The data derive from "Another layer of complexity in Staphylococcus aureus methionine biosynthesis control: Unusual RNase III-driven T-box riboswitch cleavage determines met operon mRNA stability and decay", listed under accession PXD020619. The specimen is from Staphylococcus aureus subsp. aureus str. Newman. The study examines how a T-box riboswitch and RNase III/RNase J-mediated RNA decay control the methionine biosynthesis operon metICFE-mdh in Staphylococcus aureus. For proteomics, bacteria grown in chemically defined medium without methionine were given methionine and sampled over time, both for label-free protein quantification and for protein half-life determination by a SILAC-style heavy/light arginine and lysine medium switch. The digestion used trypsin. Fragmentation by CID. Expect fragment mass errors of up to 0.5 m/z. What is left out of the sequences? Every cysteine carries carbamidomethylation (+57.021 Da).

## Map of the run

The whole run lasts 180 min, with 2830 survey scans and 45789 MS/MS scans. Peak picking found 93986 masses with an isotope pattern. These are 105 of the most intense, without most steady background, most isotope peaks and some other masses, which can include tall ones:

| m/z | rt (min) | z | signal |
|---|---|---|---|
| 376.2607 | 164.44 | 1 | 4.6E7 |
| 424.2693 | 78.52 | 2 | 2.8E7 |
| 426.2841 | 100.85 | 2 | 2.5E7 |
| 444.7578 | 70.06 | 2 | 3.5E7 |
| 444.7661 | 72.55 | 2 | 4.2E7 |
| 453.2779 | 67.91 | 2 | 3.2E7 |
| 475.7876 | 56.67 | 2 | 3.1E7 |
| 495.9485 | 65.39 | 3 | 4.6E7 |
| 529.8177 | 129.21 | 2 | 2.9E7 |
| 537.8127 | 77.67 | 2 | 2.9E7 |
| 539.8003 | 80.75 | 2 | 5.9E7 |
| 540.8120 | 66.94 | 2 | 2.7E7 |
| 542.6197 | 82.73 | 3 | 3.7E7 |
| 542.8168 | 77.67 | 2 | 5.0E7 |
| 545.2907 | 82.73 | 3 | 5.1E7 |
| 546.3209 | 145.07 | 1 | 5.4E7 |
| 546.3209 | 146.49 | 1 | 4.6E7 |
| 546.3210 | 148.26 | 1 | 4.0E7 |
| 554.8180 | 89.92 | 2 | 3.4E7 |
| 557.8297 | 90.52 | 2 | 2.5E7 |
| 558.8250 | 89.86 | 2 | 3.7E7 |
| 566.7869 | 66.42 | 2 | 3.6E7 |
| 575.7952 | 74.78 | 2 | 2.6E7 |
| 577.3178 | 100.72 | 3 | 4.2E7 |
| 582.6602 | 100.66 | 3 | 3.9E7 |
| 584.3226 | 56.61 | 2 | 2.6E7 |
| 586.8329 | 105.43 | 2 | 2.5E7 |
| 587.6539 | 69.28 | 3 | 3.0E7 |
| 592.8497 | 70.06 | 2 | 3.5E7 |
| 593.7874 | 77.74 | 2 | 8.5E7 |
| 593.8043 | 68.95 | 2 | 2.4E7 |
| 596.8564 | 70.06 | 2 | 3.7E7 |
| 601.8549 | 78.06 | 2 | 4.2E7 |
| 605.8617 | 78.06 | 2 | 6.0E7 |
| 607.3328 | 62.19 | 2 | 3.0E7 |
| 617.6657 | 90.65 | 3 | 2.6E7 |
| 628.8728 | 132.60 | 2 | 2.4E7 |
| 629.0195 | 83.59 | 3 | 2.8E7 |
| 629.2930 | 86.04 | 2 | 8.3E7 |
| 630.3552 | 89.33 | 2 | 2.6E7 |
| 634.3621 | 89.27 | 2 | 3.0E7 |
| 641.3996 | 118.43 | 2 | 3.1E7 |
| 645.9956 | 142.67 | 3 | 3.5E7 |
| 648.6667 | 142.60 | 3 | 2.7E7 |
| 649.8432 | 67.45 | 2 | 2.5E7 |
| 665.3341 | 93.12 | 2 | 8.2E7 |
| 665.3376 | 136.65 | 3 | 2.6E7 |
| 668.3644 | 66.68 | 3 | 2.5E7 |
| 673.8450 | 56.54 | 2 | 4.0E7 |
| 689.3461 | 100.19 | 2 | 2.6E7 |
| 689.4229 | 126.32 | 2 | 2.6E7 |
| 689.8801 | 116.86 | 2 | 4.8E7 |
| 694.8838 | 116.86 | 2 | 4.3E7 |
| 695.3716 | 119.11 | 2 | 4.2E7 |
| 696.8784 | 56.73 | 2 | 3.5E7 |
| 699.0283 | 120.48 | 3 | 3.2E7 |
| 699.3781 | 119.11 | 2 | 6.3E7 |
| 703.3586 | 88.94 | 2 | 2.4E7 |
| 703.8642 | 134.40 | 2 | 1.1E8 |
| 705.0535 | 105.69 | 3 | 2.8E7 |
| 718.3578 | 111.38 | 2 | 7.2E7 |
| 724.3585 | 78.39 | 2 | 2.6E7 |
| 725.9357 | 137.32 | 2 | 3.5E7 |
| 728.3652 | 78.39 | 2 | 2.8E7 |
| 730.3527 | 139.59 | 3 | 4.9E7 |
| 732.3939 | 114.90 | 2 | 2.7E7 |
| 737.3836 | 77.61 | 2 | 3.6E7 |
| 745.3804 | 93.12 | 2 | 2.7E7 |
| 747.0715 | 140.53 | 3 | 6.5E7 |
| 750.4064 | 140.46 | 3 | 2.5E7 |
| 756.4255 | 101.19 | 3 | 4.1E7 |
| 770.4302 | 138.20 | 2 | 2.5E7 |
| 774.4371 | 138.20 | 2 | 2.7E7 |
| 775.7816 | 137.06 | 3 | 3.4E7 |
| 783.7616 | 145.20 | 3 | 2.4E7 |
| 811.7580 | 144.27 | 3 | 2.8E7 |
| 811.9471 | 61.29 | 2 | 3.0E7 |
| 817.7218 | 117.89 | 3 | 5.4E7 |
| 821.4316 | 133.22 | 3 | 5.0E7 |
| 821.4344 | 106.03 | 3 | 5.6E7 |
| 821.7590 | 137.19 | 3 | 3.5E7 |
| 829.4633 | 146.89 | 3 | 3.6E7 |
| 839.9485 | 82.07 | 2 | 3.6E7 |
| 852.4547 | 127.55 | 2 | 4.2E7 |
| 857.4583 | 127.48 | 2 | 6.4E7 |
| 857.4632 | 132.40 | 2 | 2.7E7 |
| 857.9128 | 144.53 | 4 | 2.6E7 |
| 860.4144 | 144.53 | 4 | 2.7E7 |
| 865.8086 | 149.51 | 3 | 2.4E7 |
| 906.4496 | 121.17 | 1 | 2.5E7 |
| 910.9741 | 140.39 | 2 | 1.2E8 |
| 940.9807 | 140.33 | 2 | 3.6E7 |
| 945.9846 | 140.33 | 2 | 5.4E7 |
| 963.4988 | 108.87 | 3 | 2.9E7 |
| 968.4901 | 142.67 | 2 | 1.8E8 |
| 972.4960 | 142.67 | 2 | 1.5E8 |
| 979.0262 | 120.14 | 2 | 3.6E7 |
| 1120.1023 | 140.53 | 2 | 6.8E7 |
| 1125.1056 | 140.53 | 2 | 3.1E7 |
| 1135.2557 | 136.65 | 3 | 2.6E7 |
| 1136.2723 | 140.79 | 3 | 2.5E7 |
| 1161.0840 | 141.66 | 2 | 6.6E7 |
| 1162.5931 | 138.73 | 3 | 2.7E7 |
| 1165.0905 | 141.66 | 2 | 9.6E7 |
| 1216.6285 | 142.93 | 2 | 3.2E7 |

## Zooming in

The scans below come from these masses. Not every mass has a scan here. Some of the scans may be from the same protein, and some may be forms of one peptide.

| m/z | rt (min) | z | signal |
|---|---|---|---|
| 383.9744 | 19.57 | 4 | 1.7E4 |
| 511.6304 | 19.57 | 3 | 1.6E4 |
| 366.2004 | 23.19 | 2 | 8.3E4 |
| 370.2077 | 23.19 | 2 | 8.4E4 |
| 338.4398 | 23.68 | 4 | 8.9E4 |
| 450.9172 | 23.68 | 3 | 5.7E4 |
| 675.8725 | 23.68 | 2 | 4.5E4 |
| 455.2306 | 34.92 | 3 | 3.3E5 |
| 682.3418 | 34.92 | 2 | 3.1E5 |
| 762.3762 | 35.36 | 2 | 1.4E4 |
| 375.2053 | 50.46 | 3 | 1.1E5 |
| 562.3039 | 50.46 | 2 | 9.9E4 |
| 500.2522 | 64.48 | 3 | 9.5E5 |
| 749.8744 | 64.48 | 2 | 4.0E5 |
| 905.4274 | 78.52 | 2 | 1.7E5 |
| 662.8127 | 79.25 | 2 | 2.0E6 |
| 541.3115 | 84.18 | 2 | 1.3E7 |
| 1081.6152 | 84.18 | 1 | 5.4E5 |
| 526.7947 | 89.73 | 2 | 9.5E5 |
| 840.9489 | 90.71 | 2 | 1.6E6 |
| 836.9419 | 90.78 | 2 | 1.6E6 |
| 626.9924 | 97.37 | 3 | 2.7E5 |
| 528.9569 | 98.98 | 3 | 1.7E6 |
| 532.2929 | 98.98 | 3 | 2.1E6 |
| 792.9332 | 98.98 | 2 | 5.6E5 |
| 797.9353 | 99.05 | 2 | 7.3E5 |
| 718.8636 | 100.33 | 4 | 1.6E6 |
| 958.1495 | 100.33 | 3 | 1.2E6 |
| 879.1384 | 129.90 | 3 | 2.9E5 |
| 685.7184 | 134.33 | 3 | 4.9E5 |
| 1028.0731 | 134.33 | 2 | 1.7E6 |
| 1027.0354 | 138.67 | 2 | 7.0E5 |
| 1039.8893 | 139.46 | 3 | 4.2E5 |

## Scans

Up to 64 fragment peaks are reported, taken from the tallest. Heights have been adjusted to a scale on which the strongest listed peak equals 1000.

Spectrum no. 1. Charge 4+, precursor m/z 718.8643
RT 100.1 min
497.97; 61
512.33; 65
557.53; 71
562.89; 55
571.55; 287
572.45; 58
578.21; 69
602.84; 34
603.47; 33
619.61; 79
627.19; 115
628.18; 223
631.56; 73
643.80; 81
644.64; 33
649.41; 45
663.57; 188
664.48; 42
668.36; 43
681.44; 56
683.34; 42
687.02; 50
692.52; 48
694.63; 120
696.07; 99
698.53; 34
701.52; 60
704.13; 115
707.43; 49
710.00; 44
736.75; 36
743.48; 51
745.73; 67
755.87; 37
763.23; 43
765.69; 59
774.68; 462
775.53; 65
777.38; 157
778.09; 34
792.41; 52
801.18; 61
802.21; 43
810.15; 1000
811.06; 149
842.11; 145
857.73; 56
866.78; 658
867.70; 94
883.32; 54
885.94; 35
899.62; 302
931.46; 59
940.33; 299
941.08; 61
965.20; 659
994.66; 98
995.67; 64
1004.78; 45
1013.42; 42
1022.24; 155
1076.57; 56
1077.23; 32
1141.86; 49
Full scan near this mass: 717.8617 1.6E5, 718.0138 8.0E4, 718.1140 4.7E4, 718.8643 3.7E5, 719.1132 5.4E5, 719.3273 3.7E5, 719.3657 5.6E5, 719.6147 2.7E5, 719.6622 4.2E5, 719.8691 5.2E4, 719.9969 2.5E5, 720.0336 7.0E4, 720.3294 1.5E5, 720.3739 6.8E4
Best candidate: HLGGFPISGQFLACTNPQVIEQHDAK(+8.01)
Certainty: 90%
Competing matches: -
Protein: Probable malate:quinone oxidoreductase 2 (mqo2, P65424)
Assignments:
* 643.80 = y11++
* 694.63 = y12++
* 774.68 = y13++
* 810.15 = y14++
* 866.78 = y15++
* 940.33 = y16++
* 627.19 = y16+++
* 512.33 = b5
* 994.66 = b10
* 571.55 = b11++
* 628.18 = b12++
* 663.57 = b13++
* 899.62 = b17++
* 842.11 = b16-H2O++
* 995.67 = b10 isotope

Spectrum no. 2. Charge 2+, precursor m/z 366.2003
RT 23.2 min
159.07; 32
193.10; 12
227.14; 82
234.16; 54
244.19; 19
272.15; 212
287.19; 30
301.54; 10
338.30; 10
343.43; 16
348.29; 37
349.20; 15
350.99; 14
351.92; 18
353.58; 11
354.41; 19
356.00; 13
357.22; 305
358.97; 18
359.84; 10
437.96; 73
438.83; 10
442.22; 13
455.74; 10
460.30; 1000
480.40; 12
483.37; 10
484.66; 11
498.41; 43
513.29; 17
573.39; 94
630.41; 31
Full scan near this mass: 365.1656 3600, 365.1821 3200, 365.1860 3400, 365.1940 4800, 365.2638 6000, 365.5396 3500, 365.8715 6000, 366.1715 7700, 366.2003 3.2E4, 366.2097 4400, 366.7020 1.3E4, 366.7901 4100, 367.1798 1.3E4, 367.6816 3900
Best candidate: TGIPESK
Certainty: 98%
Competing matches: -
Protein: Probable malate:quinone oxidoreductase 2 (mqo2, P65424)
Assignments:
* 234.16 = y2
* 460.30 = y4
* 573.39 = y5
* 287.19 = y5++
* 630.41 = y6
* 159.07 = b2
* 272.15 = b3
* 498.41 = b5
* 357.22 = prec-H2O++

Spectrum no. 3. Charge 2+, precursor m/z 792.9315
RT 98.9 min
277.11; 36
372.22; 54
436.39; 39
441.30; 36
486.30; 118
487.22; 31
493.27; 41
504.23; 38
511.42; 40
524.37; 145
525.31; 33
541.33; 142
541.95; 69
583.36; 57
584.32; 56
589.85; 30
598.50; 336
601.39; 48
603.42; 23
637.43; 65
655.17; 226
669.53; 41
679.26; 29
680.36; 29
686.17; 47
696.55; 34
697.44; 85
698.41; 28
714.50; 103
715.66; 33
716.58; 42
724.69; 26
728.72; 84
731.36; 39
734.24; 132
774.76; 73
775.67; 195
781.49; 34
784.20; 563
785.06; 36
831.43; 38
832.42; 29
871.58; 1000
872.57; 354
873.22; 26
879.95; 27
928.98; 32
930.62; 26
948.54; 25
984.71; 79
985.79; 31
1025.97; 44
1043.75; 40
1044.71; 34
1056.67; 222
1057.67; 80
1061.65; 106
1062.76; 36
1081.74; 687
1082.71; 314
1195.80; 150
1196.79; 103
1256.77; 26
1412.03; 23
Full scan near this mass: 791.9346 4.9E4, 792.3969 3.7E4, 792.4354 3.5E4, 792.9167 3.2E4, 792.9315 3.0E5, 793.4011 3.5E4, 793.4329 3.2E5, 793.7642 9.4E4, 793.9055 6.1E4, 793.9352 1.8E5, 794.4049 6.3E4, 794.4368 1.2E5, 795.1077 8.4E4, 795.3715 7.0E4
Best candidate: EFINPLPHISYVR
Certainty: 99%
Competing matches: -
Protein: Probable malate:quinone oxidoreductase 2 (mqo2, P65424)
Assignments:
* 524.37 = y4
* 637.43 = y5
* 871.58 = y7
* 436.39 = y7++
* 984.71 = y8
* 1081.74 = y9
* 541.33 = y9++
* 1195.80 = y10
* 598.50 = y10++
* 655.17 = y11++
* 728.72 = y12++
* 277.11 = b2
* 504.23 = b4
* 601.39 = b5
* 714.50 = b6
* 948.54 = b8
* 1061.65 = b9
* 372.22 = b3-H2O
* 486.30 = b4-H2O
* 583.36 = b5-H2O
* 696.55 = b6-H2O
* 697.44 = b6-NH3
* 930.62 = b8-H2O
* 1043.75 = b9-H2O
* 784.20 = prec-H2O++
* 487.22 = b4-H2O isotope
* 525.31 = y4 isotope
* 698.41 = b6-NH3 isotope
* 715.66 = b6 isotope
* 872.57 = y7 isotope
* 985.79 = y8 isotope
* 1062.76 = b9 isotope
* 1082.71 = y9 isotope
* 1196.79 = y10 isotope

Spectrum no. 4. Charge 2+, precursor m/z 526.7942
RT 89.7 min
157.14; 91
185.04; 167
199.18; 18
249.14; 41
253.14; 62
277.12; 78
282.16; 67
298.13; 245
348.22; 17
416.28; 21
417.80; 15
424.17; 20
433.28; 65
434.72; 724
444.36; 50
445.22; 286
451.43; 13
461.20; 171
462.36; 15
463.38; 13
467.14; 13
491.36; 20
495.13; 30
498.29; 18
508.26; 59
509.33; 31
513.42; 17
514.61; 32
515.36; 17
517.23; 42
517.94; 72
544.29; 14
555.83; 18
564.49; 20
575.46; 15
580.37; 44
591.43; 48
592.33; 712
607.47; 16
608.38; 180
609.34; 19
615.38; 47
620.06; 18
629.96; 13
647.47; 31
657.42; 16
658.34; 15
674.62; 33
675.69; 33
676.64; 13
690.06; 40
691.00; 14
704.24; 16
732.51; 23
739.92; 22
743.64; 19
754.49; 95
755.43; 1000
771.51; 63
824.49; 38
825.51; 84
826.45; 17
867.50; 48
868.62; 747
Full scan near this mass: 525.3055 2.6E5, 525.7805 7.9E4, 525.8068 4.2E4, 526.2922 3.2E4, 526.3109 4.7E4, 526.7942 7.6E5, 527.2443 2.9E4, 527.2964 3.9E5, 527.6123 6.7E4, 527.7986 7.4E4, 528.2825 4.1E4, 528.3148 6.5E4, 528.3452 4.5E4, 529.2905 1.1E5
Best candidate: AIIYFYPR(+10.01)
Certainty: 99%
Competing matches: -
Protein: thioredoxin-dependent peroxiredoxin (NWMN_1755, A0A0H3K9A6)
Assignments:
* 282.16 = y2
* 445.22 = y3
* 592.33 = y4
* 755.43 = y5
* 868.62 = y6
* 434.72 = y6++
* 298.13 = b3
* 461.20 = b4
* 608.38 = b5
* 771.51 = b6
* 157.14 = a2
* 433.28 = a4
* 580.37 = a5
* 185.04 = y1 or b2
* 517.94 = prec-H2O++
* 462.36 = b4 isotope
* 609.34 = b5 isotope

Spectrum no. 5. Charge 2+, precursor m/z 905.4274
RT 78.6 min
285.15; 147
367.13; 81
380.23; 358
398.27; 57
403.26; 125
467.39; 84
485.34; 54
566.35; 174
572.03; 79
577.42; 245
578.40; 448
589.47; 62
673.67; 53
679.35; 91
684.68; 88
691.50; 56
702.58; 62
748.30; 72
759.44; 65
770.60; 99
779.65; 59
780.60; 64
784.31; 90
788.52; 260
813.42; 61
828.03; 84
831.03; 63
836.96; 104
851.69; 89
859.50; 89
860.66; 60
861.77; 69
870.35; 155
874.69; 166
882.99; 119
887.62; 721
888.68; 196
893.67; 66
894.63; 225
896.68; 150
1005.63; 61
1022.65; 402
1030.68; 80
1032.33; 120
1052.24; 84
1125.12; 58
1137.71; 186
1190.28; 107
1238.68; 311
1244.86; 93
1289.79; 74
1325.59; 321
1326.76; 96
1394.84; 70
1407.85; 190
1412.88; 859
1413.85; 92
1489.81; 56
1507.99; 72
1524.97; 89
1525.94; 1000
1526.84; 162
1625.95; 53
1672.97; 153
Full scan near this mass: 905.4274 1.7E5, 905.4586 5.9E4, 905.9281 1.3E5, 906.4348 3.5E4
Best candidate: HFLSSTDQNTLYSMR(+10.01)
Certainty: 99%
Competing matches: -
Protein: Mannosyl-glycoprotein endo-beta-N-acetylglucosamidase (NWMN_1667, A0A0H3KH72)
Assignments:
* 403.26 = y3
* 566.35 = y4
* 780.60 = y6
* 894.63 = y7
* 1022.65 = y8
* 1137.71 = y9
* 1238.68 = y10
* 1325.59 = y11
* 1412.88 = y12
* 1525.94 = y13
* 1672.97 = y14
* 836.96 = y14++
* 285.15 = b2
* 398.27 = b3
* 485.34 = b4
* 673.67 = b6
* 788.52 = b7
* 1030.68 = b9
* 1244.86 = b11
* 1407.85 = b12
* 1625.95 = b14
* 1005.63 = y8-NH3
* 1394.84 = y12-H2O
* 1507.99 = y13-H2O
* 828.03 = y14-H2O++
* 380.23 = b3-H2O
* 467.39 = b4-H2O
* 770.60 = b7-H2O
* 896.68 = prec-H2O++
* 1326.76 = y11 isotope
* 1413.85 = y12 isotope
* 1526.84 = y13 isotope

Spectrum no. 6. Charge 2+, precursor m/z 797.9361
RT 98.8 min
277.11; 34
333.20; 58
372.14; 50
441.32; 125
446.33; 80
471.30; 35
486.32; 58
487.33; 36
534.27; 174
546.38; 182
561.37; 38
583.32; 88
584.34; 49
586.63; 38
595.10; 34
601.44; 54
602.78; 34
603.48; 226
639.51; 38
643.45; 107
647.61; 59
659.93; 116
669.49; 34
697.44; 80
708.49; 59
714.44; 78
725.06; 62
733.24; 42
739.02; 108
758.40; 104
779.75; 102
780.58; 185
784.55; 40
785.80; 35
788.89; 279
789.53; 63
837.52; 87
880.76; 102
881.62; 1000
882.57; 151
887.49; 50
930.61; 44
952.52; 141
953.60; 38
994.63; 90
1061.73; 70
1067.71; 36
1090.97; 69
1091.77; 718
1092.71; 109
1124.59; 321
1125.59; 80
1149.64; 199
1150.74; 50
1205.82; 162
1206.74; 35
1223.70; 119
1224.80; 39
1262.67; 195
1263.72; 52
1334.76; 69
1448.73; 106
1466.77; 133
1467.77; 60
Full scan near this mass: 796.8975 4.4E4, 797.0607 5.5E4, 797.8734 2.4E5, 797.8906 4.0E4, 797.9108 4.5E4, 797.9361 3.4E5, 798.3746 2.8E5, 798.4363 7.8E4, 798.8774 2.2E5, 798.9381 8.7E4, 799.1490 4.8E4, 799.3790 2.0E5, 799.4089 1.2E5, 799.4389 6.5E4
Against scan 3, the neutral mass is about 10.01 Da heavier. Shared peaks include that scan's b2, b5, b6 and b9. Moved by the same mass, divided by the ion's charge: that scan's y4 to 534.27, y5 to 647.61, y7 to 881.62, y7++ to 441.32, y8 to 994.63.
Best candidate: EFINPLPHISYVR(+10.01)
Certainty: 99%
Competing matches: -
Protein: Probable malate:quinone oxidoreductase 2 (mqo2, P65424)
Assignments:
* 534.27 = y4
* 647.61 = y5
* 784.55 = y6
* 881.62 = y7
* 441.32 = y7++
* 994.63 = y8
* 1091.77 = y9
* 546.38 = y9++
* 1205.82 = y10
* 603.48 = y10++
* 659.93 = y11++
* 277.11 = b2
* 601.44 = b5
* 714.44 = b6
* 1061.73 = b9
* 486.32 = b4-H2O
* 583.32 = b5-H2O
* 697.44 = b6-NH3
* 930.61 = b8-H2O
* 788.89 = prec-H2O++
* 882.57 = y7 isotope
* 1092.71 = y9 isotope
* 1206.74 = y10 isotope

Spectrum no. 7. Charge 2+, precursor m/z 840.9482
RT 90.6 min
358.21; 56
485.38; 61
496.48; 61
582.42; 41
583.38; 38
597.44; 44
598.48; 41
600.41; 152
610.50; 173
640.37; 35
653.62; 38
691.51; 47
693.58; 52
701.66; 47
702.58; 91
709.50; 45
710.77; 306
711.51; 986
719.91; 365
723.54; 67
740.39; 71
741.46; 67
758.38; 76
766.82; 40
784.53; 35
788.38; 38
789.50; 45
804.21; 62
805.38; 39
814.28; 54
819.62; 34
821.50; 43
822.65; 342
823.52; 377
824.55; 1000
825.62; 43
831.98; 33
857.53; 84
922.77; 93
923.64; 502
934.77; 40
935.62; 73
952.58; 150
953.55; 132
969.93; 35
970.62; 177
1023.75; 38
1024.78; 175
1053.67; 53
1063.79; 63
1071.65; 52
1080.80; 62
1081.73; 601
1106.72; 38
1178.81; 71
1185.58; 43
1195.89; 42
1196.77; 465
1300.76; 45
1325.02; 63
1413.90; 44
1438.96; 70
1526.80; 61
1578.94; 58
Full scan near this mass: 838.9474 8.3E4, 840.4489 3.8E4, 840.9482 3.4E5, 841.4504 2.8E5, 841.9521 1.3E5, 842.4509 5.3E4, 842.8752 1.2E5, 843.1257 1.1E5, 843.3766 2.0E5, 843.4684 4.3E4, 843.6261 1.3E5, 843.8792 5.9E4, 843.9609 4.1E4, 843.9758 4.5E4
Best candidate: LENQDGTVITNDILK(+8.01)
Certainty: 99%
Competing matches: -
Protein: thioredoxin-dependent peroxiredoxin (NWMN_1755, A0A0H3K9A6)
Assignments:
* 496.48 = y4
* 610.50 = y5
* 711.51 = y6
* 824.55 = y7
* 923.64 = y8
* 1024.78 = y9
* 1081.73 = y10
* 1196.77 = y11
* 1438.96 = y13
* 719.91 = y13++
* 784.53 = y14++
* 485.38 = b4
* 600.41 = b5
* 758.38 = b7
* 857.53 = b8
* 970.62 = b9
* 1071.65 = b10
* 1185.58 = b11
* 1300.76 = b12
* 1413.90 = b13
* 1526.80 = b14
* 693.58 = y6-H2O
* 1063.79 = y10-H2O
* 1178.81 = y11-H2O
* 582.42 = b5-H2O
* 640.37 = b6-NH3
* 740.39 = b7-H2O
* 952.58 = b9-H2O
* 1053.67 = b10-H2O
* 825.62 = y7 isotope

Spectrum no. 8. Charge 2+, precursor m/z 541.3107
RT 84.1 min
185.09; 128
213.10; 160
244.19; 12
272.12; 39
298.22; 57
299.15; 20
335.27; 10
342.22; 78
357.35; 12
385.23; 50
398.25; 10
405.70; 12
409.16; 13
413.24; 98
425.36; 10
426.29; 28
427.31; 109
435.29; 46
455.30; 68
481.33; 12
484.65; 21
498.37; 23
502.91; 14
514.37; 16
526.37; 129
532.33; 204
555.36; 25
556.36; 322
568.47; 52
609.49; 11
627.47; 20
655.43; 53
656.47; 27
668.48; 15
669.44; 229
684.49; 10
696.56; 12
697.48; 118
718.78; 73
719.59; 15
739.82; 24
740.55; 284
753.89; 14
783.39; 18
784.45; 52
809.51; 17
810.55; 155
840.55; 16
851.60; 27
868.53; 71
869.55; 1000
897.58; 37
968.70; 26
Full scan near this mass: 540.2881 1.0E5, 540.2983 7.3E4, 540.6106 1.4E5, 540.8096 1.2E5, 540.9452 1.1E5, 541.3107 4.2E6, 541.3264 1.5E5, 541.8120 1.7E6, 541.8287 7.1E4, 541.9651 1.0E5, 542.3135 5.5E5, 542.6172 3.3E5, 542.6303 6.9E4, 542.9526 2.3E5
Best candidate: IVEALEELR(+10.01)
Certainty: 99%
Competing matches: -
Protein: D-alanyl carrier protein (dltC, A6QFE5)
Assignments:
* 185.09 = y1
* 298.22 = y2
* 427.31 = y3
* 556.36 = y4
* 669.44 = y5
* 740.55 = y6
* 869.55 = y7
* 435.29 = y7++
* 968.70 = y8
* 213.10 = b2
* 342.22 = b3
* 413.24 = b4
* 526.37 = b5
* 655.43 = b6
* 784.45 = b7
* 897.58 = b8
* 851.60 = y7-H2O
* 426.29 = y7-H2O++
* 385.23 = a4
* 498.37 = a5
* 627.47 = a6
* 532.33 = prec-H2O++
* 656.47 = b6 isotope

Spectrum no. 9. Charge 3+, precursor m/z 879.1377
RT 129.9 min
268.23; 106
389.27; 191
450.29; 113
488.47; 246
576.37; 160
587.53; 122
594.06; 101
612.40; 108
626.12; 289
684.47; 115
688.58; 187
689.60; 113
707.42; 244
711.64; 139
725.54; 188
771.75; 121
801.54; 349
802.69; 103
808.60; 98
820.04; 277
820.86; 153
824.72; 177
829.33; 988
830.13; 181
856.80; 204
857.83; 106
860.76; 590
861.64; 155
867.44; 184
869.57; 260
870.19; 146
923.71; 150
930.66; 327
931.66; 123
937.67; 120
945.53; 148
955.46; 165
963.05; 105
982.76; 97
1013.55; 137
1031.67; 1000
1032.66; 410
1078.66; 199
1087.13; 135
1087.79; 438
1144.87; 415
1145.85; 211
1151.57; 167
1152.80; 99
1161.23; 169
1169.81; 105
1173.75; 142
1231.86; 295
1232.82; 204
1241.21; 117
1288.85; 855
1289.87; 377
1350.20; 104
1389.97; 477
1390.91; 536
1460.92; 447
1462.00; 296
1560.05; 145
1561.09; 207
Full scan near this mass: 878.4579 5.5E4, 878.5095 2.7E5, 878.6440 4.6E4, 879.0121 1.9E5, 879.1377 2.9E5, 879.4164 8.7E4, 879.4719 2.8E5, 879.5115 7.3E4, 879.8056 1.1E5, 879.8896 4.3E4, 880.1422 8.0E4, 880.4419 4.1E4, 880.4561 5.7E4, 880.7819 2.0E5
Best candidate: GEQFPIFK(+8.01)LENQDGTVITNDILK(+8.01)
Certainty: 99%
Competing matches: -
Protein: thioredoxin-dependent peroxiredoxin (NWMN_1755, A0A0H3K9A6)
Assignments:
* 268.23 = y2
* 824.72 = y7
* 923.71 = y8
* 982.76 = y17++
* 1087.79 = y19++
* 725.54 = y19+++
* 1161.23 = y20++
* 955.46 = b8
* 856.80 = b15++
* 963.05 = b17++
* 1013.55 = b18++
* 1241.21 = b22++

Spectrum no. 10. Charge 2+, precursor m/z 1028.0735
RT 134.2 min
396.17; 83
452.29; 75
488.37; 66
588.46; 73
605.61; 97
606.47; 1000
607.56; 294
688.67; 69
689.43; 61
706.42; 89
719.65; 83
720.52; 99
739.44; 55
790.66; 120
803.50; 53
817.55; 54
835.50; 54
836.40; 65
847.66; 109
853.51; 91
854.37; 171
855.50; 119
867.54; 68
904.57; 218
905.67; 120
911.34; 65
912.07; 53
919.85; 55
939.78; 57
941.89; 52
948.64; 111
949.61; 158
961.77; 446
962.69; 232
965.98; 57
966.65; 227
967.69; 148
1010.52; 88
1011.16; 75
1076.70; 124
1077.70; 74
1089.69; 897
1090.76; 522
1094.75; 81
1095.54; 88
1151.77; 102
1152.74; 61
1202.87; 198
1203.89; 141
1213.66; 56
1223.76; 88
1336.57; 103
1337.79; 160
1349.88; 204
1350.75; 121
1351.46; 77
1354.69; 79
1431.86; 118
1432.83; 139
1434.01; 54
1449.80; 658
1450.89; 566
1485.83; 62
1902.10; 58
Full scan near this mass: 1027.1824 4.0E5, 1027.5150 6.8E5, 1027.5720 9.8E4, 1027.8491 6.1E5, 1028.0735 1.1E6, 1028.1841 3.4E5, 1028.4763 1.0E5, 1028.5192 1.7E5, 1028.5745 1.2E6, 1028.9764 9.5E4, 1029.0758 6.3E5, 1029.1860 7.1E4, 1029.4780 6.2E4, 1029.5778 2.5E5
Best candidate: QVTDYVFIGAGGGAIPLLQK(+8.01)
Certainty: 99%
Competing matches: -
Protein: Probable malate:quinone oxidoreductase 2 (mqo2, P65424)
Assignments:
* 606.47 = y5
* 719.65 = y6
* 790.66 = y7
* 847.66 = y8
* 904.57 = y9
* 961.77 = y10
* 1089.69 = y12
* 1202.87 = y13
* 1349.88 = y14
* 706.42 = b6
* 853.51 = b7
* 966.65 = b8
* 1094.75 = b10
* 1151.77 = b11
* 1449.80 = b15
* 588.46 = y5-H2O
* 835.50 = b7-H2O
* 836.40 = b7-NH3
* 948.64 = b8-H2O
* 949.61 = b8-NH3
* 1076.70 = b10-H2O
* 1431.86 = b15-H2O
* 1432.83 = b15-NH3
* 607.56 = y5 isotope
* 905.67 = y9 isotope
* 962.69 = y10 isotope
* 967.69 = b8 isotope
* 1090.76 = y12 isotope
* 1152.74 = b11 isotope
* 1203.89 = y13 isotope
* 1350.75 = y14 isotope
* 1434.01 = b15-NH3 isotope
* 1450.89 = b15 isotope

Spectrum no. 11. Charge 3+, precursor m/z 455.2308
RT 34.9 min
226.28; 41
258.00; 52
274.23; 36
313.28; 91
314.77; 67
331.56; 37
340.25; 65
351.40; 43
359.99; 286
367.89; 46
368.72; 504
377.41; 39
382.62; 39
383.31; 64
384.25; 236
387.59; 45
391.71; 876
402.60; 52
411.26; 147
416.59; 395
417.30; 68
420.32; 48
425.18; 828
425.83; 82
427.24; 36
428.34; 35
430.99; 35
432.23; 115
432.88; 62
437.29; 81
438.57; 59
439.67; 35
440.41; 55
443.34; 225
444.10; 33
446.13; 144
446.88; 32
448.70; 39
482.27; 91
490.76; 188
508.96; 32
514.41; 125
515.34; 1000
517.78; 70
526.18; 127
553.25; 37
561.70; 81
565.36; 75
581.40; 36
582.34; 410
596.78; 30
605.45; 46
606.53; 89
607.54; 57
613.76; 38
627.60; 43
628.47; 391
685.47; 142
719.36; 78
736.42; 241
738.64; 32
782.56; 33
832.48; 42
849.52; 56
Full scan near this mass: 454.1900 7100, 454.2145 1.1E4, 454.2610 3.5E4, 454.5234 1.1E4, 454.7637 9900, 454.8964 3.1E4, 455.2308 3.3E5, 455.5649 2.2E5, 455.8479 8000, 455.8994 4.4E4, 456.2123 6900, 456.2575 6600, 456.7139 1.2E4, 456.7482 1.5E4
Best candidate: GR(+10.01)EDNPGIMAASK(+8.01)
Certainty: 99%
Competing matches: -
Protein: Probable malate:quinone oxidoreductase 2 (mqo2, P65424)
Assignments:
* 313.28 = y3
* 384.25 = y4
* 515.34 = y5
* 628.47 = y6
* 314.77 = y6++
* 685.47 = y7
* 782.56 = y8
* 391.71 = y8++
* 582.34 = b5
* 340.25 = b6++
* 736.42 = b7
* 368.72 = b7++
* 849.52 = b8
* 425.18 = b8++
* 490.76 = b9++
* 526.18 = b10++
* 605.45 = b12++
* 561.70 = b11++ or y11-H2O++

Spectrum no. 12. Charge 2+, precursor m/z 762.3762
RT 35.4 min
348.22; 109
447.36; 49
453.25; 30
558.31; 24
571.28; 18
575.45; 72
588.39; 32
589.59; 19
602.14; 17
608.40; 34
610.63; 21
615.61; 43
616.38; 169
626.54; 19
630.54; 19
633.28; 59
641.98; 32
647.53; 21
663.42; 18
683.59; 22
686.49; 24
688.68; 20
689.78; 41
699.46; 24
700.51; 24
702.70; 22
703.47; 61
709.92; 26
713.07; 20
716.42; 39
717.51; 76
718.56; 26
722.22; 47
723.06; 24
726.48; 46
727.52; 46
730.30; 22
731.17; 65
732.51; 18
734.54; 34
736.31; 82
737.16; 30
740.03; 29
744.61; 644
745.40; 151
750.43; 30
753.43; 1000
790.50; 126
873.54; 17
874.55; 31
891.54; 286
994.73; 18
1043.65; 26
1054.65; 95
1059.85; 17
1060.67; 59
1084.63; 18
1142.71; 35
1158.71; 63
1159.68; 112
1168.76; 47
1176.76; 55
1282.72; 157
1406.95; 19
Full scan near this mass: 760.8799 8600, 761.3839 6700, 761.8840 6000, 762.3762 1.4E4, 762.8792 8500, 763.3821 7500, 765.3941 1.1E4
Best candidate: QINNYTSQQVSNK
Certainty: 99%
Competing matches: -
Protein: Mannosyl-glycoprotein endo-beta-N-acetylglucosamidase (NWMN_1667, A0A0H3KH72)
Assignments:
* 348.22 = y3
* 447.36 = y4
* 575.45 = y5
* 703.47 = y6
* 790.50 = y7
* 891.54 = y8
* 1054.65 = y9
* 1168.76 = y10
* 1282.72 = y11
* 641.98 = y11++
* 734.54 = b6
* 1176.76 = b10
* 558.31 = y5-NH3
* 686.49 = y6-NH3
* 873.54 = y8-H2O
* 874.55 = y8-NH3
* 453.25 = b4-NH3
* 616.38 = b5-NH3
* 716.42 = b6-H2O
* 717.51 = b6-NH3
* 1060.67 = b9-NH3
* 1158.71 = b10-H2O
* 1159.68 = b10-NH3
* 753.43 = prec-H2O++
* 718.56 = b6-NH3 isotope

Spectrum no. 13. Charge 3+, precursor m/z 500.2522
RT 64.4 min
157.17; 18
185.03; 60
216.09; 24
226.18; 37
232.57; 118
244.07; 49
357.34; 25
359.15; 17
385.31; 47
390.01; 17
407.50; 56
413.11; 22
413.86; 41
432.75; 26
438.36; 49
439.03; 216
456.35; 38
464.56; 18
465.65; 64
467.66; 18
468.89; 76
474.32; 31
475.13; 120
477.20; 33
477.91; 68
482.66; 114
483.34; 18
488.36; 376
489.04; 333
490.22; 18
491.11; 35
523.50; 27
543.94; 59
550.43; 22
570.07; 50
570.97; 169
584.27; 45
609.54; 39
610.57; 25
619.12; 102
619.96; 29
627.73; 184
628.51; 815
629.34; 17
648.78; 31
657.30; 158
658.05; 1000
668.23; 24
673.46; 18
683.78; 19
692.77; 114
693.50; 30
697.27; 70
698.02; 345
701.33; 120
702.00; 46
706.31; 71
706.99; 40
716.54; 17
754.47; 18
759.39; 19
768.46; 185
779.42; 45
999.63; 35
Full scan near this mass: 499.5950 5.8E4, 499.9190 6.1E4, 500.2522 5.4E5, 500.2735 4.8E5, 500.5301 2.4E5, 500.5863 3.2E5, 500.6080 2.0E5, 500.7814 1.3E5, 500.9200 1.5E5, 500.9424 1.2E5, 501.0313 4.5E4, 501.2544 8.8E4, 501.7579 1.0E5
Best candidate: NEDWQLYTAGK(+8.01)R(+10.01)
Certainty: 99%
Competing matches: -
Protein: Probable malate:quinone oxidoreductase 2 (mqo2, P65424)
Assignments:
* 185.03 = y1
* 550.43 = y5
* 357.34 = y6++
* 477.91 = y8++
* 570.97 = y9++
* 628.51 = y10++
* 692.77 = y11++
* 244.07 = b2
* 359.15 = b3
* 475.13 = b7++
* 658.05 = b11++
* 232.57 = y6-H2O+++
* 226.18 = b2-H2O
* 768.46 = b6-H2O
* 216.09 = a2

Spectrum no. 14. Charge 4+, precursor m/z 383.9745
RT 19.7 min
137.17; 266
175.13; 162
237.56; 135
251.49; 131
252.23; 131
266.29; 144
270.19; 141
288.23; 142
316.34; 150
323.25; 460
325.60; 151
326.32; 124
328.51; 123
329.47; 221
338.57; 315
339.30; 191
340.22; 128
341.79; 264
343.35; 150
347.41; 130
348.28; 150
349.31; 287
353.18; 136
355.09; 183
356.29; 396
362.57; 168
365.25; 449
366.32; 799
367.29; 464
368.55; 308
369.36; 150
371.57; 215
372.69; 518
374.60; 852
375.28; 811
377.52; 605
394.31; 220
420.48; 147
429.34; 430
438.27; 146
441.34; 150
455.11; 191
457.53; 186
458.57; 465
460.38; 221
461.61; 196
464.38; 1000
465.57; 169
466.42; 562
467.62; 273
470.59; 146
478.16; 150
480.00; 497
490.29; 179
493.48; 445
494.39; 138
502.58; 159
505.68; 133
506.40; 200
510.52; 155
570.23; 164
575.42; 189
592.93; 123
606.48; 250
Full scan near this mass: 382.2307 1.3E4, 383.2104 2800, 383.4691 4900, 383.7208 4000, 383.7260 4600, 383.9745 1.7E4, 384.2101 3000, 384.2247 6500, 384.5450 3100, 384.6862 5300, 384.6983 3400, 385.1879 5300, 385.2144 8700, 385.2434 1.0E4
Best candidate: R(+10.01)VQVIK(+8.01)DTPEHGK(+8.01)
Certainty: 99%
Competing matches: -
Protein: Probable malate:quinone oxidoreductase 2 (mqo2, P65424)
Assignments:
* 349.31 = y3
* 478.16 = y4
* 575.42 = y5
* 338.57 = y6++
* 464.38 = y8++
* 266.29 = b2
* 394.31 = b3
* 493.48 = b4
* 606.48 = b5
* 429.34 = b7++
* 480.00 = b8++
* 592.93 = b10++
* 366.32 = a3
* 494.39 = b4 isotope

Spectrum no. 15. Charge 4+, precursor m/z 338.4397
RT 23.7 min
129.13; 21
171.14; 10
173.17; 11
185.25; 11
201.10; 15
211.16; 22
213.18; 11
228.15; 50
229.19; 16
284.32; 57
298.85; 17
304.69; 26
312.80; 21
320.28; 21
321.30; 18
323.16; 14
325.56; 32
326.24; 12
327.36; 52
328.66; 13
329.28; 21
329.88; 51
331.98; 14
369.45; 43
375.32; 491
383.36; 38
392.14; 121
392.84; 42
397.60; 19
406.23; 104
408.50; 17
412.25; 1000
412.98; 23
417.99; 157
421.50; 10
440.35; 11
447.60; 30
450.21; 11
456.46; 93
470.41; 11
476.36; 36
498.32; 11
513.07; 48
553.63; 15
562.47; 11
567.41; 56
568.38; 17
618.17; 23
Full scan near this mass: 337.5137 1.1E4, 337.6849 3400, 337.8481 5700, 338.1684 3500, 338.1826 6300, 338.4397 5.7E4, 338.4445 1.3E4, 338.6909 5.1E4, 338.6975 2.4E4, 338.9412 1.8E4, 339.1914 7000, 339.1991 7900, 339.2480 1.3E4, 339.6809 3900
Best candidate: VQVIKDTPEHGK
Certainty: 99%
Competing matches: -
Protein: Probable malate:quinone oxidoreductase 2 (mqo2, P65424)
Assignments:
* 567.41 = y5
* 392.14 = y7++
* 456.46 = y8++
* 513.07 = y9++
* 375.32 = y10+++
* 417.99 = y11+++
* 228.15 = b2
* 327.36 = b3
* 211.16 = b2-NH3
* 412.25 = y11-H2O+++ or a4

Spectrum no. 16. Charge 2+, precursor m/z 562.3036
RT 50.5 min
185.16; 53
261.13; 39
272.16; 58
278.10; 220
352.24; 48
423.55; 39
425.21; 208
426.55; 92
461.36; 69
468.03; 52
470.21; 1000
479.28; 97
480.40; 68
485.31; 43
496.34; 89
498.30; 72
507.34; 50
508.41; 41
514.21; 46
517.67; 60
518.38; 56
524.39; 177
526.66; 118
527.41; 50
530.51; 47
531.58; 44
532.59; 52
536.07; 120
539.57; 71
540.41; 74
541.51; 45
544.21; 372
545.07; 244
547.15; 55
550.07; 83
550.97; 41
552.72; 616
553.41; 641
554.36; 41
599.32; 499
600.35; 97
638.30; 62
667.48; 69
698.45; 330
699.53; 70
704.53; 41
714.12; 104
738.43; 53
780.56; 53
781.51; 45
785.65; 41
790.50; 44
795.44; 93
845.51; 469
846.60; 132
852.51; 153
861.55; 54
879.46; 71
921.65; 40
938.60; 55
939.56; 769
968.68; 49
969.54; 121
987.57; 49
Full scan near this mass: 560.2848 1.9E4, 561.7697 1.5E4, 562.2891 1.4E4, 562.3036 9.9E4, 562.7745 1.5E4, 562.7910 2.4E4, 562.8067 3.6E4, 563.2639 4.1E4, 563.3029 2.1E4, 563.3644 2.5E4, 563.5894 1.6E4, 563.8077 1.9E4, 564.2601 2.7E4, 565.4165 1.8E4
Best candidate: AISGGADFIHK(+8.01)
Certainty: 99%
Competing matches: -
Protein: Mannosyl-glycoprotein endo-beta-N-acetylglucosamidase (NWMN_1667, A0A0H3KH72)
Assignments:
* 667.48 = y5
* 738.43 = y6
* 795.44 = y7
* 852.51 = y8
* 939.56 = y9
* 470.21 = y9++
* 185.16 = b2
* 272.16 = b3
* 969.54 = b10
* 553.41 = prec-H2O++

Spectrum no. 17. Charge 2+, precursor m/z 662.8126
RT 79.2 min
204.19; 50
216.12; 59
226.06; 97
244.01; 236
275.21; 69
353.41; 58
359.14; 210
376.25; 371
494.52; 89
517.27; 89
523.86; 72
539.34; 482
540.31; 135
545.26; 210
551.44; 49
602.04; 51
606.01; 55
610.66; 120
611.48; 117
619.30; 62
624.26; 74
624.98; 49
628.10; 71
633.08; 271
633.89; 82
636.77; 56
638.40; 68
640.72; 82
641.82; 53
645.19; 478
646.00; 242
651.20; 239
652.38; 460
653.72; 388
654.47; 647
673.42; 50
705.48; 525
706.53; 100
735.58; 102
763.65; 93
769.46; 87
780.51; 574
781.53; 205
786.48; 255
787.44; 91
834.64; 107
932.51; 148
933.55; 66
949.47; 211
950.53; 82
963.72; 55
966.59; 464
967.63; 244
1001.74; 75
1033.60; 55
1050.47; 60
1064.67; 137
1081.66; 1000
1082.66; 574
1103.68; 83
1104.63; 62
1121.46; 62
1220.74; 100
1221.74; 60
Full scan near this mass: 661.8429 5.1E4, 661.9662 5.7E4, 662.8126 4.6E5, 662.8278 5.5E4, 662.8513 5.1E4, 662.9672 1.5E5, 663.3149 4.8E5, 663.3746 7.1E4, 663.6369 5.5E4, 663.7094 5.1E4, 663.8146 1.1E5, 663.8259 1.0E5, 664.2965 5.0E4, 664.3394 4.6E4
Relative to scan 13, the neutral mass is about 174.12 Da lighter. The peaks in common include that scan's b2 and b3. Shifted by that mass, divided by the ion's charge: that scan's y5 to 376.25 (y4 here), y11++ to 606.01 (y10++ here).
Best candidate: NEDWQLYTAGK
Certainty: 99%
Competing matches: -
Protein: Probable malate:quinone oxidoreductase 2 (mqo2, P65424)
Assignments:
* 204.19 = y2
* 275.21 = y3
* 376.25 = y4
* 539.34 = y5
* 652.38 = y6
* 780.51 = y7
* 966.59 = y8
* 1081.66 = y9
* 606.01 = y10++
* 244.01 = b2
* 359.14 = b3
* 545.26 = b4
* 673.42 = b5
* 786.48 = b6
* 949.47 = b7
* 1050.47 = b8
* 1121.46 = b9
* 226.06 = b2-H2O
* 769.46 = b6-NH3
* 932.51 = b7-NH3
* 1033.60 = b8-NH3
* 216.12 = a2
* 517.27 = a4
* 653.72 = prec-H2O++
* 540.31 = y5 isotope
* 781.53 = y7 isotope
* 787.44 = b6 isotope
* 933.55 = b7-NH3 isotope
* 950.53 = b7 isotope
* 967.63 = y8 isotope
* 1082.66 = y9 isotope

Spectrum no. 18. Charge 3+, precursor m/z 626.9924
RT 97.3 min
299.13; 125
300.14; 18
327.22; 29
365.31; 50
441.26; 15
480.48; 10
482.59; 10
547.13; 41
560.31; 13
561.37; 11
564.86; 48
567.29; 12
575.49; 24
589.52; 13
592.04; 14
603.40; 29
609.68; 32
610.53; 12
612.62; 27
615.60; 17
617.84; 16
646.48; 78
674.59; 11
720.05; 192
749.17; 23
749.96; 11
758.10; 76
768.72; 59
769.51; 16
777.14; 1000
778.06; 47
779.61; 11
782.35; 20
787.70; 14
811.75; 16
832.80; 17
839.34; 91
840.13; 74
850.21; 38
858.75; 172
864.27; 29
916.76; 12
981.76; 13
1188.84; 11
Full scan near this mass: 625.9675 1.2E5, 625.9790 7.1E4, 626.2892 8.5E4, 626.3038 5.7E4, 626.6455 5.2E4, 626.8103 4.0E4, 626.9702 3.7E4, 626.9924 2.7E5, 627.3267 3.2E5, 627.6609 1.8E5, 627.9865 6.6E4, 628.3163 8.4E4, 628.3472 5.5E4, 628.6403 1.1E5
Best candidate: YYNFYGVGALDK(+8.01)DPIK(+8.01)
Certainty: 90%
Competing matches: -
Protein: Mannosyl-glycoprotein endo-beta-N-acetylglucosamidase (NWMN_1667, A0A0H3KH72)
Assignments:
* 365.31 = y3
* 564.86 = y11++
* 646.48 = y12++
* 720.05 = y13++
* 777.14 = y14++
* 858.75 = y15++
* 327.22 = b2
* 758.10 = b13++
* 299.13 = a2

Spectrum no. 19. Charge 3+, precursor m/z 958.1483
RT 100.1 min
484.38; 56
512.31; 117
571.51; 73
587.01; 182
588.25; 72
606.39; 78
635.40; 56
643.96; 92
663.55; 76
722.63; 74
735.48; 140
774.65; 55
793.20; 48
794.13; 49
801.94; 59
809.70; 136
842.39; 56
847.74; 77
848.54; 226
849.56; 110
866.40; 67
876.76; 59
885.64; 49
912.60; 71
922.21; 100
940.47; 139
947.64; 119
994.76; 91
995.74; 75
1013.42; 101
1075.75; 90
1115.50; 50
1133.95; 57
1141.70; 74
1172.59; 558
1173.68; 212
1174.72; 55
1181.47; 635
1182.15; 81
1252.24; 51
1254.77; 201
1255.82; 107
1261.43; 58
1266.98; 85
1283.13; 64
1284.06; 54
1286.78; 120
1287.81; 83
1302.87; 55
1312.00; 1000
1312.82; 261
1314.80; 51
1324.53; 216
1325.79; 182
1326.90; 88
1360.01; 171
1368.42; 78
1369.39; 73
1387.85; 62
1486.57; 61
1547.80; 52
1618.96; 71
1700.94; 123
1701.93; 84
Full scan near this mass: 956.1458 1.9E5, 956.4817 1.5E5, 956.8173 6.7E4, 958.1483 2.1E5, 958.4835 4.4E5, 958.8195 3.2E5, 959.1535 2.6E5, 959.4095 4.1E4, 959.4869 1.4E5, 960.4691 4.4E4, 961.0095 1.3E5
Same neutral mass as scan 1, in a different charge state and at about the same time. Shared peaks include that scan's b5, b10, b11++, b13++, y11++, y13++ and y16++.
Best candidate: HLGGFPISGQFLACTNPQVIEQHDAK(+8.01)
Certainty: 99%
Competing matches: -
Protein: Probable malate:quinone oxidoreductase 2 (mqo2, P65424)
Assignments:
* 606.39 = y5
* 735.48 = y6
* 848.54 = y7
* 947.64 = y8
* 1075.75 = y9
* 1172.59 = y10
* 587.01 = y10++
* 1286.78 = y11
* 643.96 = y11++
* 1387.85 = y12
* 1547.80 = y13
* 774.65 = y13++
* 1618.96 = y14
* 940.47 = y16++
* 1181.47 = y21++
* 1283.13 = y23++
* 1312.00 = y24++
* 1368.42 = y25++
* 512.31 = b5
* 722.63 = b7
* 994.76 = b10
* 1141.70 = b11
* 571.51 = b11++
* 1325.79 = b13
* 663.55 = b13++
* 794.13 = b15++
* 1700.94 = b16
* 1013.42 = b19++
* 1266.98 = b23++
* 1324.53 = b24++
* 1360.01 = b25++
* 1302.87 = y24-H2O++
* 484.38 = a5
* 1254.77 = b12 or y22++
* 849.56 = y7 isotope
* 1173.68 = y10 isotope
* 1287.81 = y11 isotope
* 1326.90 = b13 isotope
* 1701.93 = b16 isotope

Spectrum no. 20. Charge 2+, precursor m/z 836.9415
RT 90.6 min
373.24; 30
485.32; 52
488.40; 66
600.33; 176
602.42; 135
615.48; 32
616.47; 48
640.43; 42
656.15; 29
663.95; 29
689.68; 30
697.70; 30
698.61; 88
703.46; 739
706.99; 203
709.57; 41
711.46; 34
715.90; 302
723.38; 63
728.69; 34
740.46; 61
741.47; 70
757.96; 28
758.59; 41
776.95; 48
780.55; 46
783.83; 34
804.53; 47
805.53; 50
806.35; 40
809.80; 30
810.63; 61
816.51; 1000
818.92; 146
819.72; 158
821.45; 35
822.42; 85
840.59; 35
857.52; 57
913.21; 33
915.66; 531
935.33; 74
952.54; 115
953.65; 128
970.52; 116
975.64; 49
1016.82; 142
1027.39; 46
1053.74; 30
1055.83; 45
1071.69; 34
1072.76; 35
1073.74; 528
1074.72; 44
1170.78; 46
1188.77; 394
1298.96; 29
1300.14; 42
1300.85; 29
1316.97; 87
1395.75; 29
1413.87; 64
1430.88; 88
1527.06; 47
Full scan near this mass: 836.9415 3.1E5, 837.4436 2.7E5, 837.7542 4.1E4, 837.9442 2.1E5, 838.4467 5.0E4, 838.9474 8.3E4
Compared with scan 7, the neutral mass is about 8.01 Da lighter. The peaks in common include scan 7's b4, b5, b8, b9 and b10. Shifted by that mass: scan 7's y4 to 488.40, y5 to 602.42, y6 to 703.46, y7 to 816.51, y8 to 915.66.
Best candidate: LENQDGTVITNDILK
Certainty: 99%
Competing matches: -
Protein: thioredoxin-dependent peroxiredoxin (NWMN_1755, A0A0H3K9A6)
Assignments:
* 373.24 = y3
* 488.40 = y4
* 602.42 = y5
* 703.46 = y6
* 816.51 = y7
* 915.66 = y8
* 1016.82 = y9
* 1073.74 = y10
* 1188.77 = y11
* 1316.97 = y12
* 1430.88 = y13
* 715.90 = y13++
* 780.55 = y14++
* 485.32 = b4
* 600.33 = b5
* 857.52 = b8
* 970.52 = b9
* 1071.69 = b10
* 1170.78 = y11-H2O
* 706.99 = y13-H2O++
* 640.43 = b6-NH3
* 740.46 = b7-H2O
* 741.47 = b7-NH3
* 840.59 = b8-NH3
* 952.54 = b9-H2O
* 953.65 = b9-NH3
* 1053.74 = b10-H2O
* 1395.75 = b13-H2O
* 1074.72 = y10 isotope

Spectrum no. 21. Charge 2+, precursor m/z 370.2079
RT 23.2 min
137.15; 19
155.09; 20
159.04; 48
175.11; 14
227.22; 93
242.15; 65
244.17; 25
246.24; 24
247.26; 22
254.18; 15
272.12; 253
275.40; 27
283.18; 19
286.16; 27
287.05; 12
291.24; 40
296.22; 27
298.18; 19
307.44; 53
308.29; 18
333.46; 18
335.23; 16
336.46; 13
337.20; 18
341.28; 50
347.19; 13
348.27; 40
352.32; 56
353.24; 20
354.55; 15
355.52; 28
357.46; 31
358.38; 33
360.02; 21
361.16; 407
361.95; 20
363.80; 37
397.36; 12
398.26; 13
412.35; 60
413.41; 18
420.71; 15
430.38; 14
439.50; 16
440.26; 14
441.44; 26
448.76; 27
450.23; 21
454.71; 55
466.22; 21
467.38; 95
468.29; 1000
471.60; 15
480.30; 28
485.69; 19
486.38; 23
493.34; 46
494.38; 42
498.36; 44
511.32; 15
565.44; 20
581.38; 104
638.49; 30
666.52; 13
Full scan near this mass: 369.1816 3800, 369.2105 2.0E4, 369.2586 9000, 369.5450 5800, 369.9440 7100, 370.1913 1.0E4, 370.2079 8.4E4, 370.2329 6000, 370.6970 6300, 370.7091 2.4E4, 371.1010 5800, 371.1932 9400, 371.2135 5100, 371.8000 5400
Relative to scan 2, the neutral mass is about 8.02 Da heavier. Recurring here: scan 2's b2, b3 and b5. Moved by the same mass: scan 2's y2 to 242.15, y4 to 468.29, y5 to 581.38, y6 to 638.49.
Best candidate: TGIPESK(+8.01)
Certainty: 99%
Competing matches: -
Protein: Probable malate:quinone oxidoreductase 2 (mqo2, P65424)
Assignments:
* 242.15 = y2
* 468.29 = y4
* 581.38 = y5
* 638.49 = y6
* 159.04 = b2
* 272.12 = b3
* 498.36 = b5
* 450.23 = y4-H2O
* 480.30 = b5-H2O
* 244.17 = a3
* 361.16 = prec-H2O++

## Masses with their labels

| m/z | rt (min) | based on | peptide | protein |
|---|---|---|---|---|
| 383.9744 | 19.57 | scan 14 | R(+10.01)VQVIK(+8.01)DTPEHGK(+8.01) | mqo2 |
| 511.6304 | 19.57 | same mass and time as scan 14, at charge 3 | R(+10.01)VQVIK(+8.01)DTPEHGK(+8.01) | mqo2 |
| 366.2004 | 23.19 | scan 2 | TGIPESK | mqo2 |
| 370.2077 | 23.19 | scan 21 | TGIPESK(+8.01) | mqo2 |
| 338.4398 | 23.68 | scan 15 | VQVIKDTPEHGK | mqo2 |
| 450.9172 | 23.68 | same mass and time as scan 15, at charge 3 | VQVIKDTPEHGK | mqo2 |
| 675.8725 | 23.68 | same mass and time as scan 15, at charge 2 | VQVIKDTPEHGK | mqo2 |
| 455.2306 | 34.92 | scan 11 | GR(+10.01)EDNPGIMAASK(+8.01) | mqo2 |
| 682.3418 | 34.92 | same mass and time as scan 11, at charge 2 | GR(+10.01)EDNPGIMAASK(+8.01) | mqo2 |
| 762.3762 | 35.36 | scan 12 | QINNYTSQQVSNK | Mannosyl-glycoprotein endo-beta-N-acetylglucosamidase (A0A0H3KH72) |
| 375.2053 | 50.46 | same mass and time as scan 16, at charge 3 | AISGGADFIHK(+8.01) | Mannosyl-glycoprotein endo-beta-N-acetylglucosamidase (A0A0H3KH72) |
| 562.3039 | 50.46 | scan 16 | AISGGADFIHK(+8.01) | Mannosyl-glycoprotein endo-beta-N-acetylglucosamidase (A0A0H3KH72) |
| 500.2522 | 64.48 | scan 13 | NEDWQLYTAGK(+8.01)R(+10.01) | mqo2 |
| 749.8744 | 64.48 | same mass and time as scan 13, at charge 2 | NEDWQLYTAGK(+8.01)R(+10.01) | mqo2 |
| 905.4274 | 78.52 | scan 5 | HFLSSTDQNTLYSMR(+10.01) | Mannosyl-glycoprotein endo-beta-N-acetylglucosamidase (A0A0H3KH72) |
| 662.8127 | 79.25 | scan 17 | NEDWQLYTAGK | mqo2 |
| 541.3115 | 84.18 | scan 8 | IVEALEELR(+10.01) | dltC |
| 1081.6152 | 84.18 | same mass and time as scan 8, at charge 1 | IVEALEELR(+10.01) | dltC |
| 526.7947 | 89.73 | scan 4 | AIIYFYPR(+10.01) | thioredoxin-dependent peroxiredoxin (A0A0H3K9A6) |
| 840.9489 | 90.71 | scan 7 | LENQDGTVITNDILK(+8.01) | thioredoxin-dependent peroxiredoxin (A0A0H3K9A6) |
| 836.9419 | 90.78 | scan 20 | LENQDGTVITNDILK | thioredoxin-dependent peroxiredoxin (A0A0H3K9A6) |
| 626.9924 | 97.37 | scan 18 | YYNFYGVGALDK(+8.01)DPIK(+8.01) | Mannosyl-glycoprotein endo-beta-N-acetylglucosamidase (A0A0H3KH72) |
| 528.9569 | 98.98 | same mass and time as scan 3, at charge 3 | EFINPLPHISYVR | mqo2 |
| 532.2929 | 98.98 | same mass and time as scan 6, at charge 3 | EFINPLPHISYVR(+10.01) | mqo2 |
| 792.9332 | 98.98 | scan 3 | EFINPLPHISYVR | mqo2 |
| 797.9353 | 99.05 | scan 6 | EFINPLPHISYVR(+10.01) | mqo2 |
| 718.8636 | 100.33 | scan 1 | HLGGFPISGQFLACTNPQVIEQHDAK(+8.01) | mqo2 |
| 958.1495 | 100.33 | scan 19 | HLGGFPISGQFLACTNPQVIEQHDAK(+8.01) | mqo2 |
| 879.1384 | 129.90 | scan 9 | GEQFPIFK(+8.01)LENQDGTVITNDILK(+8.01) | thioredoxin-dependent peroxiredoxin (A0A0H3K9A6) |
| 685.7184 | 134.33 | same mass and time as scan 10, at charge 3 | QVTDYVFIGAGGGAIPLLQK(+8.01) | mqo2 |
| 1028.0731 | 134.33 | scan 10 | QVTDYVFIGAGGGAIPLLQK(+8.01) | mqo2 |
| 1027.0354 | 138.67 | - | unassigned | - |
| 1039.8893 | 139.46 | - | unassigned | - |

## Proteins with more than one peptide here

- Scans 1, 2, 3, 6, 10, 11, 13, 14, 15, 17, 19 and 21: 9 peptides of Probable malate:quinone oxidoreductase 2 (mqo2, P65424). These scans cover residues 108-120, 163-175, 235-287 and 386-409 of its 498 residues.
- Scans 4, 7, 9 and 20: 3 peptides of thioredoxin-dependent peroxiredoxin (NWMN_1755, A0A0H3K9A6). These scans cover residues 5-27 and 31-38 of its 151 residues.
- Scans 5, 12, 16 and 18: 4 peptides of Mannosyl-glycoprotein endo-beta-N-acetylglucosamidase (NWMN_1667, A0A0H3KH72). These scans cover residues 59-71, 174-189 and 206-231 of its 284 residues.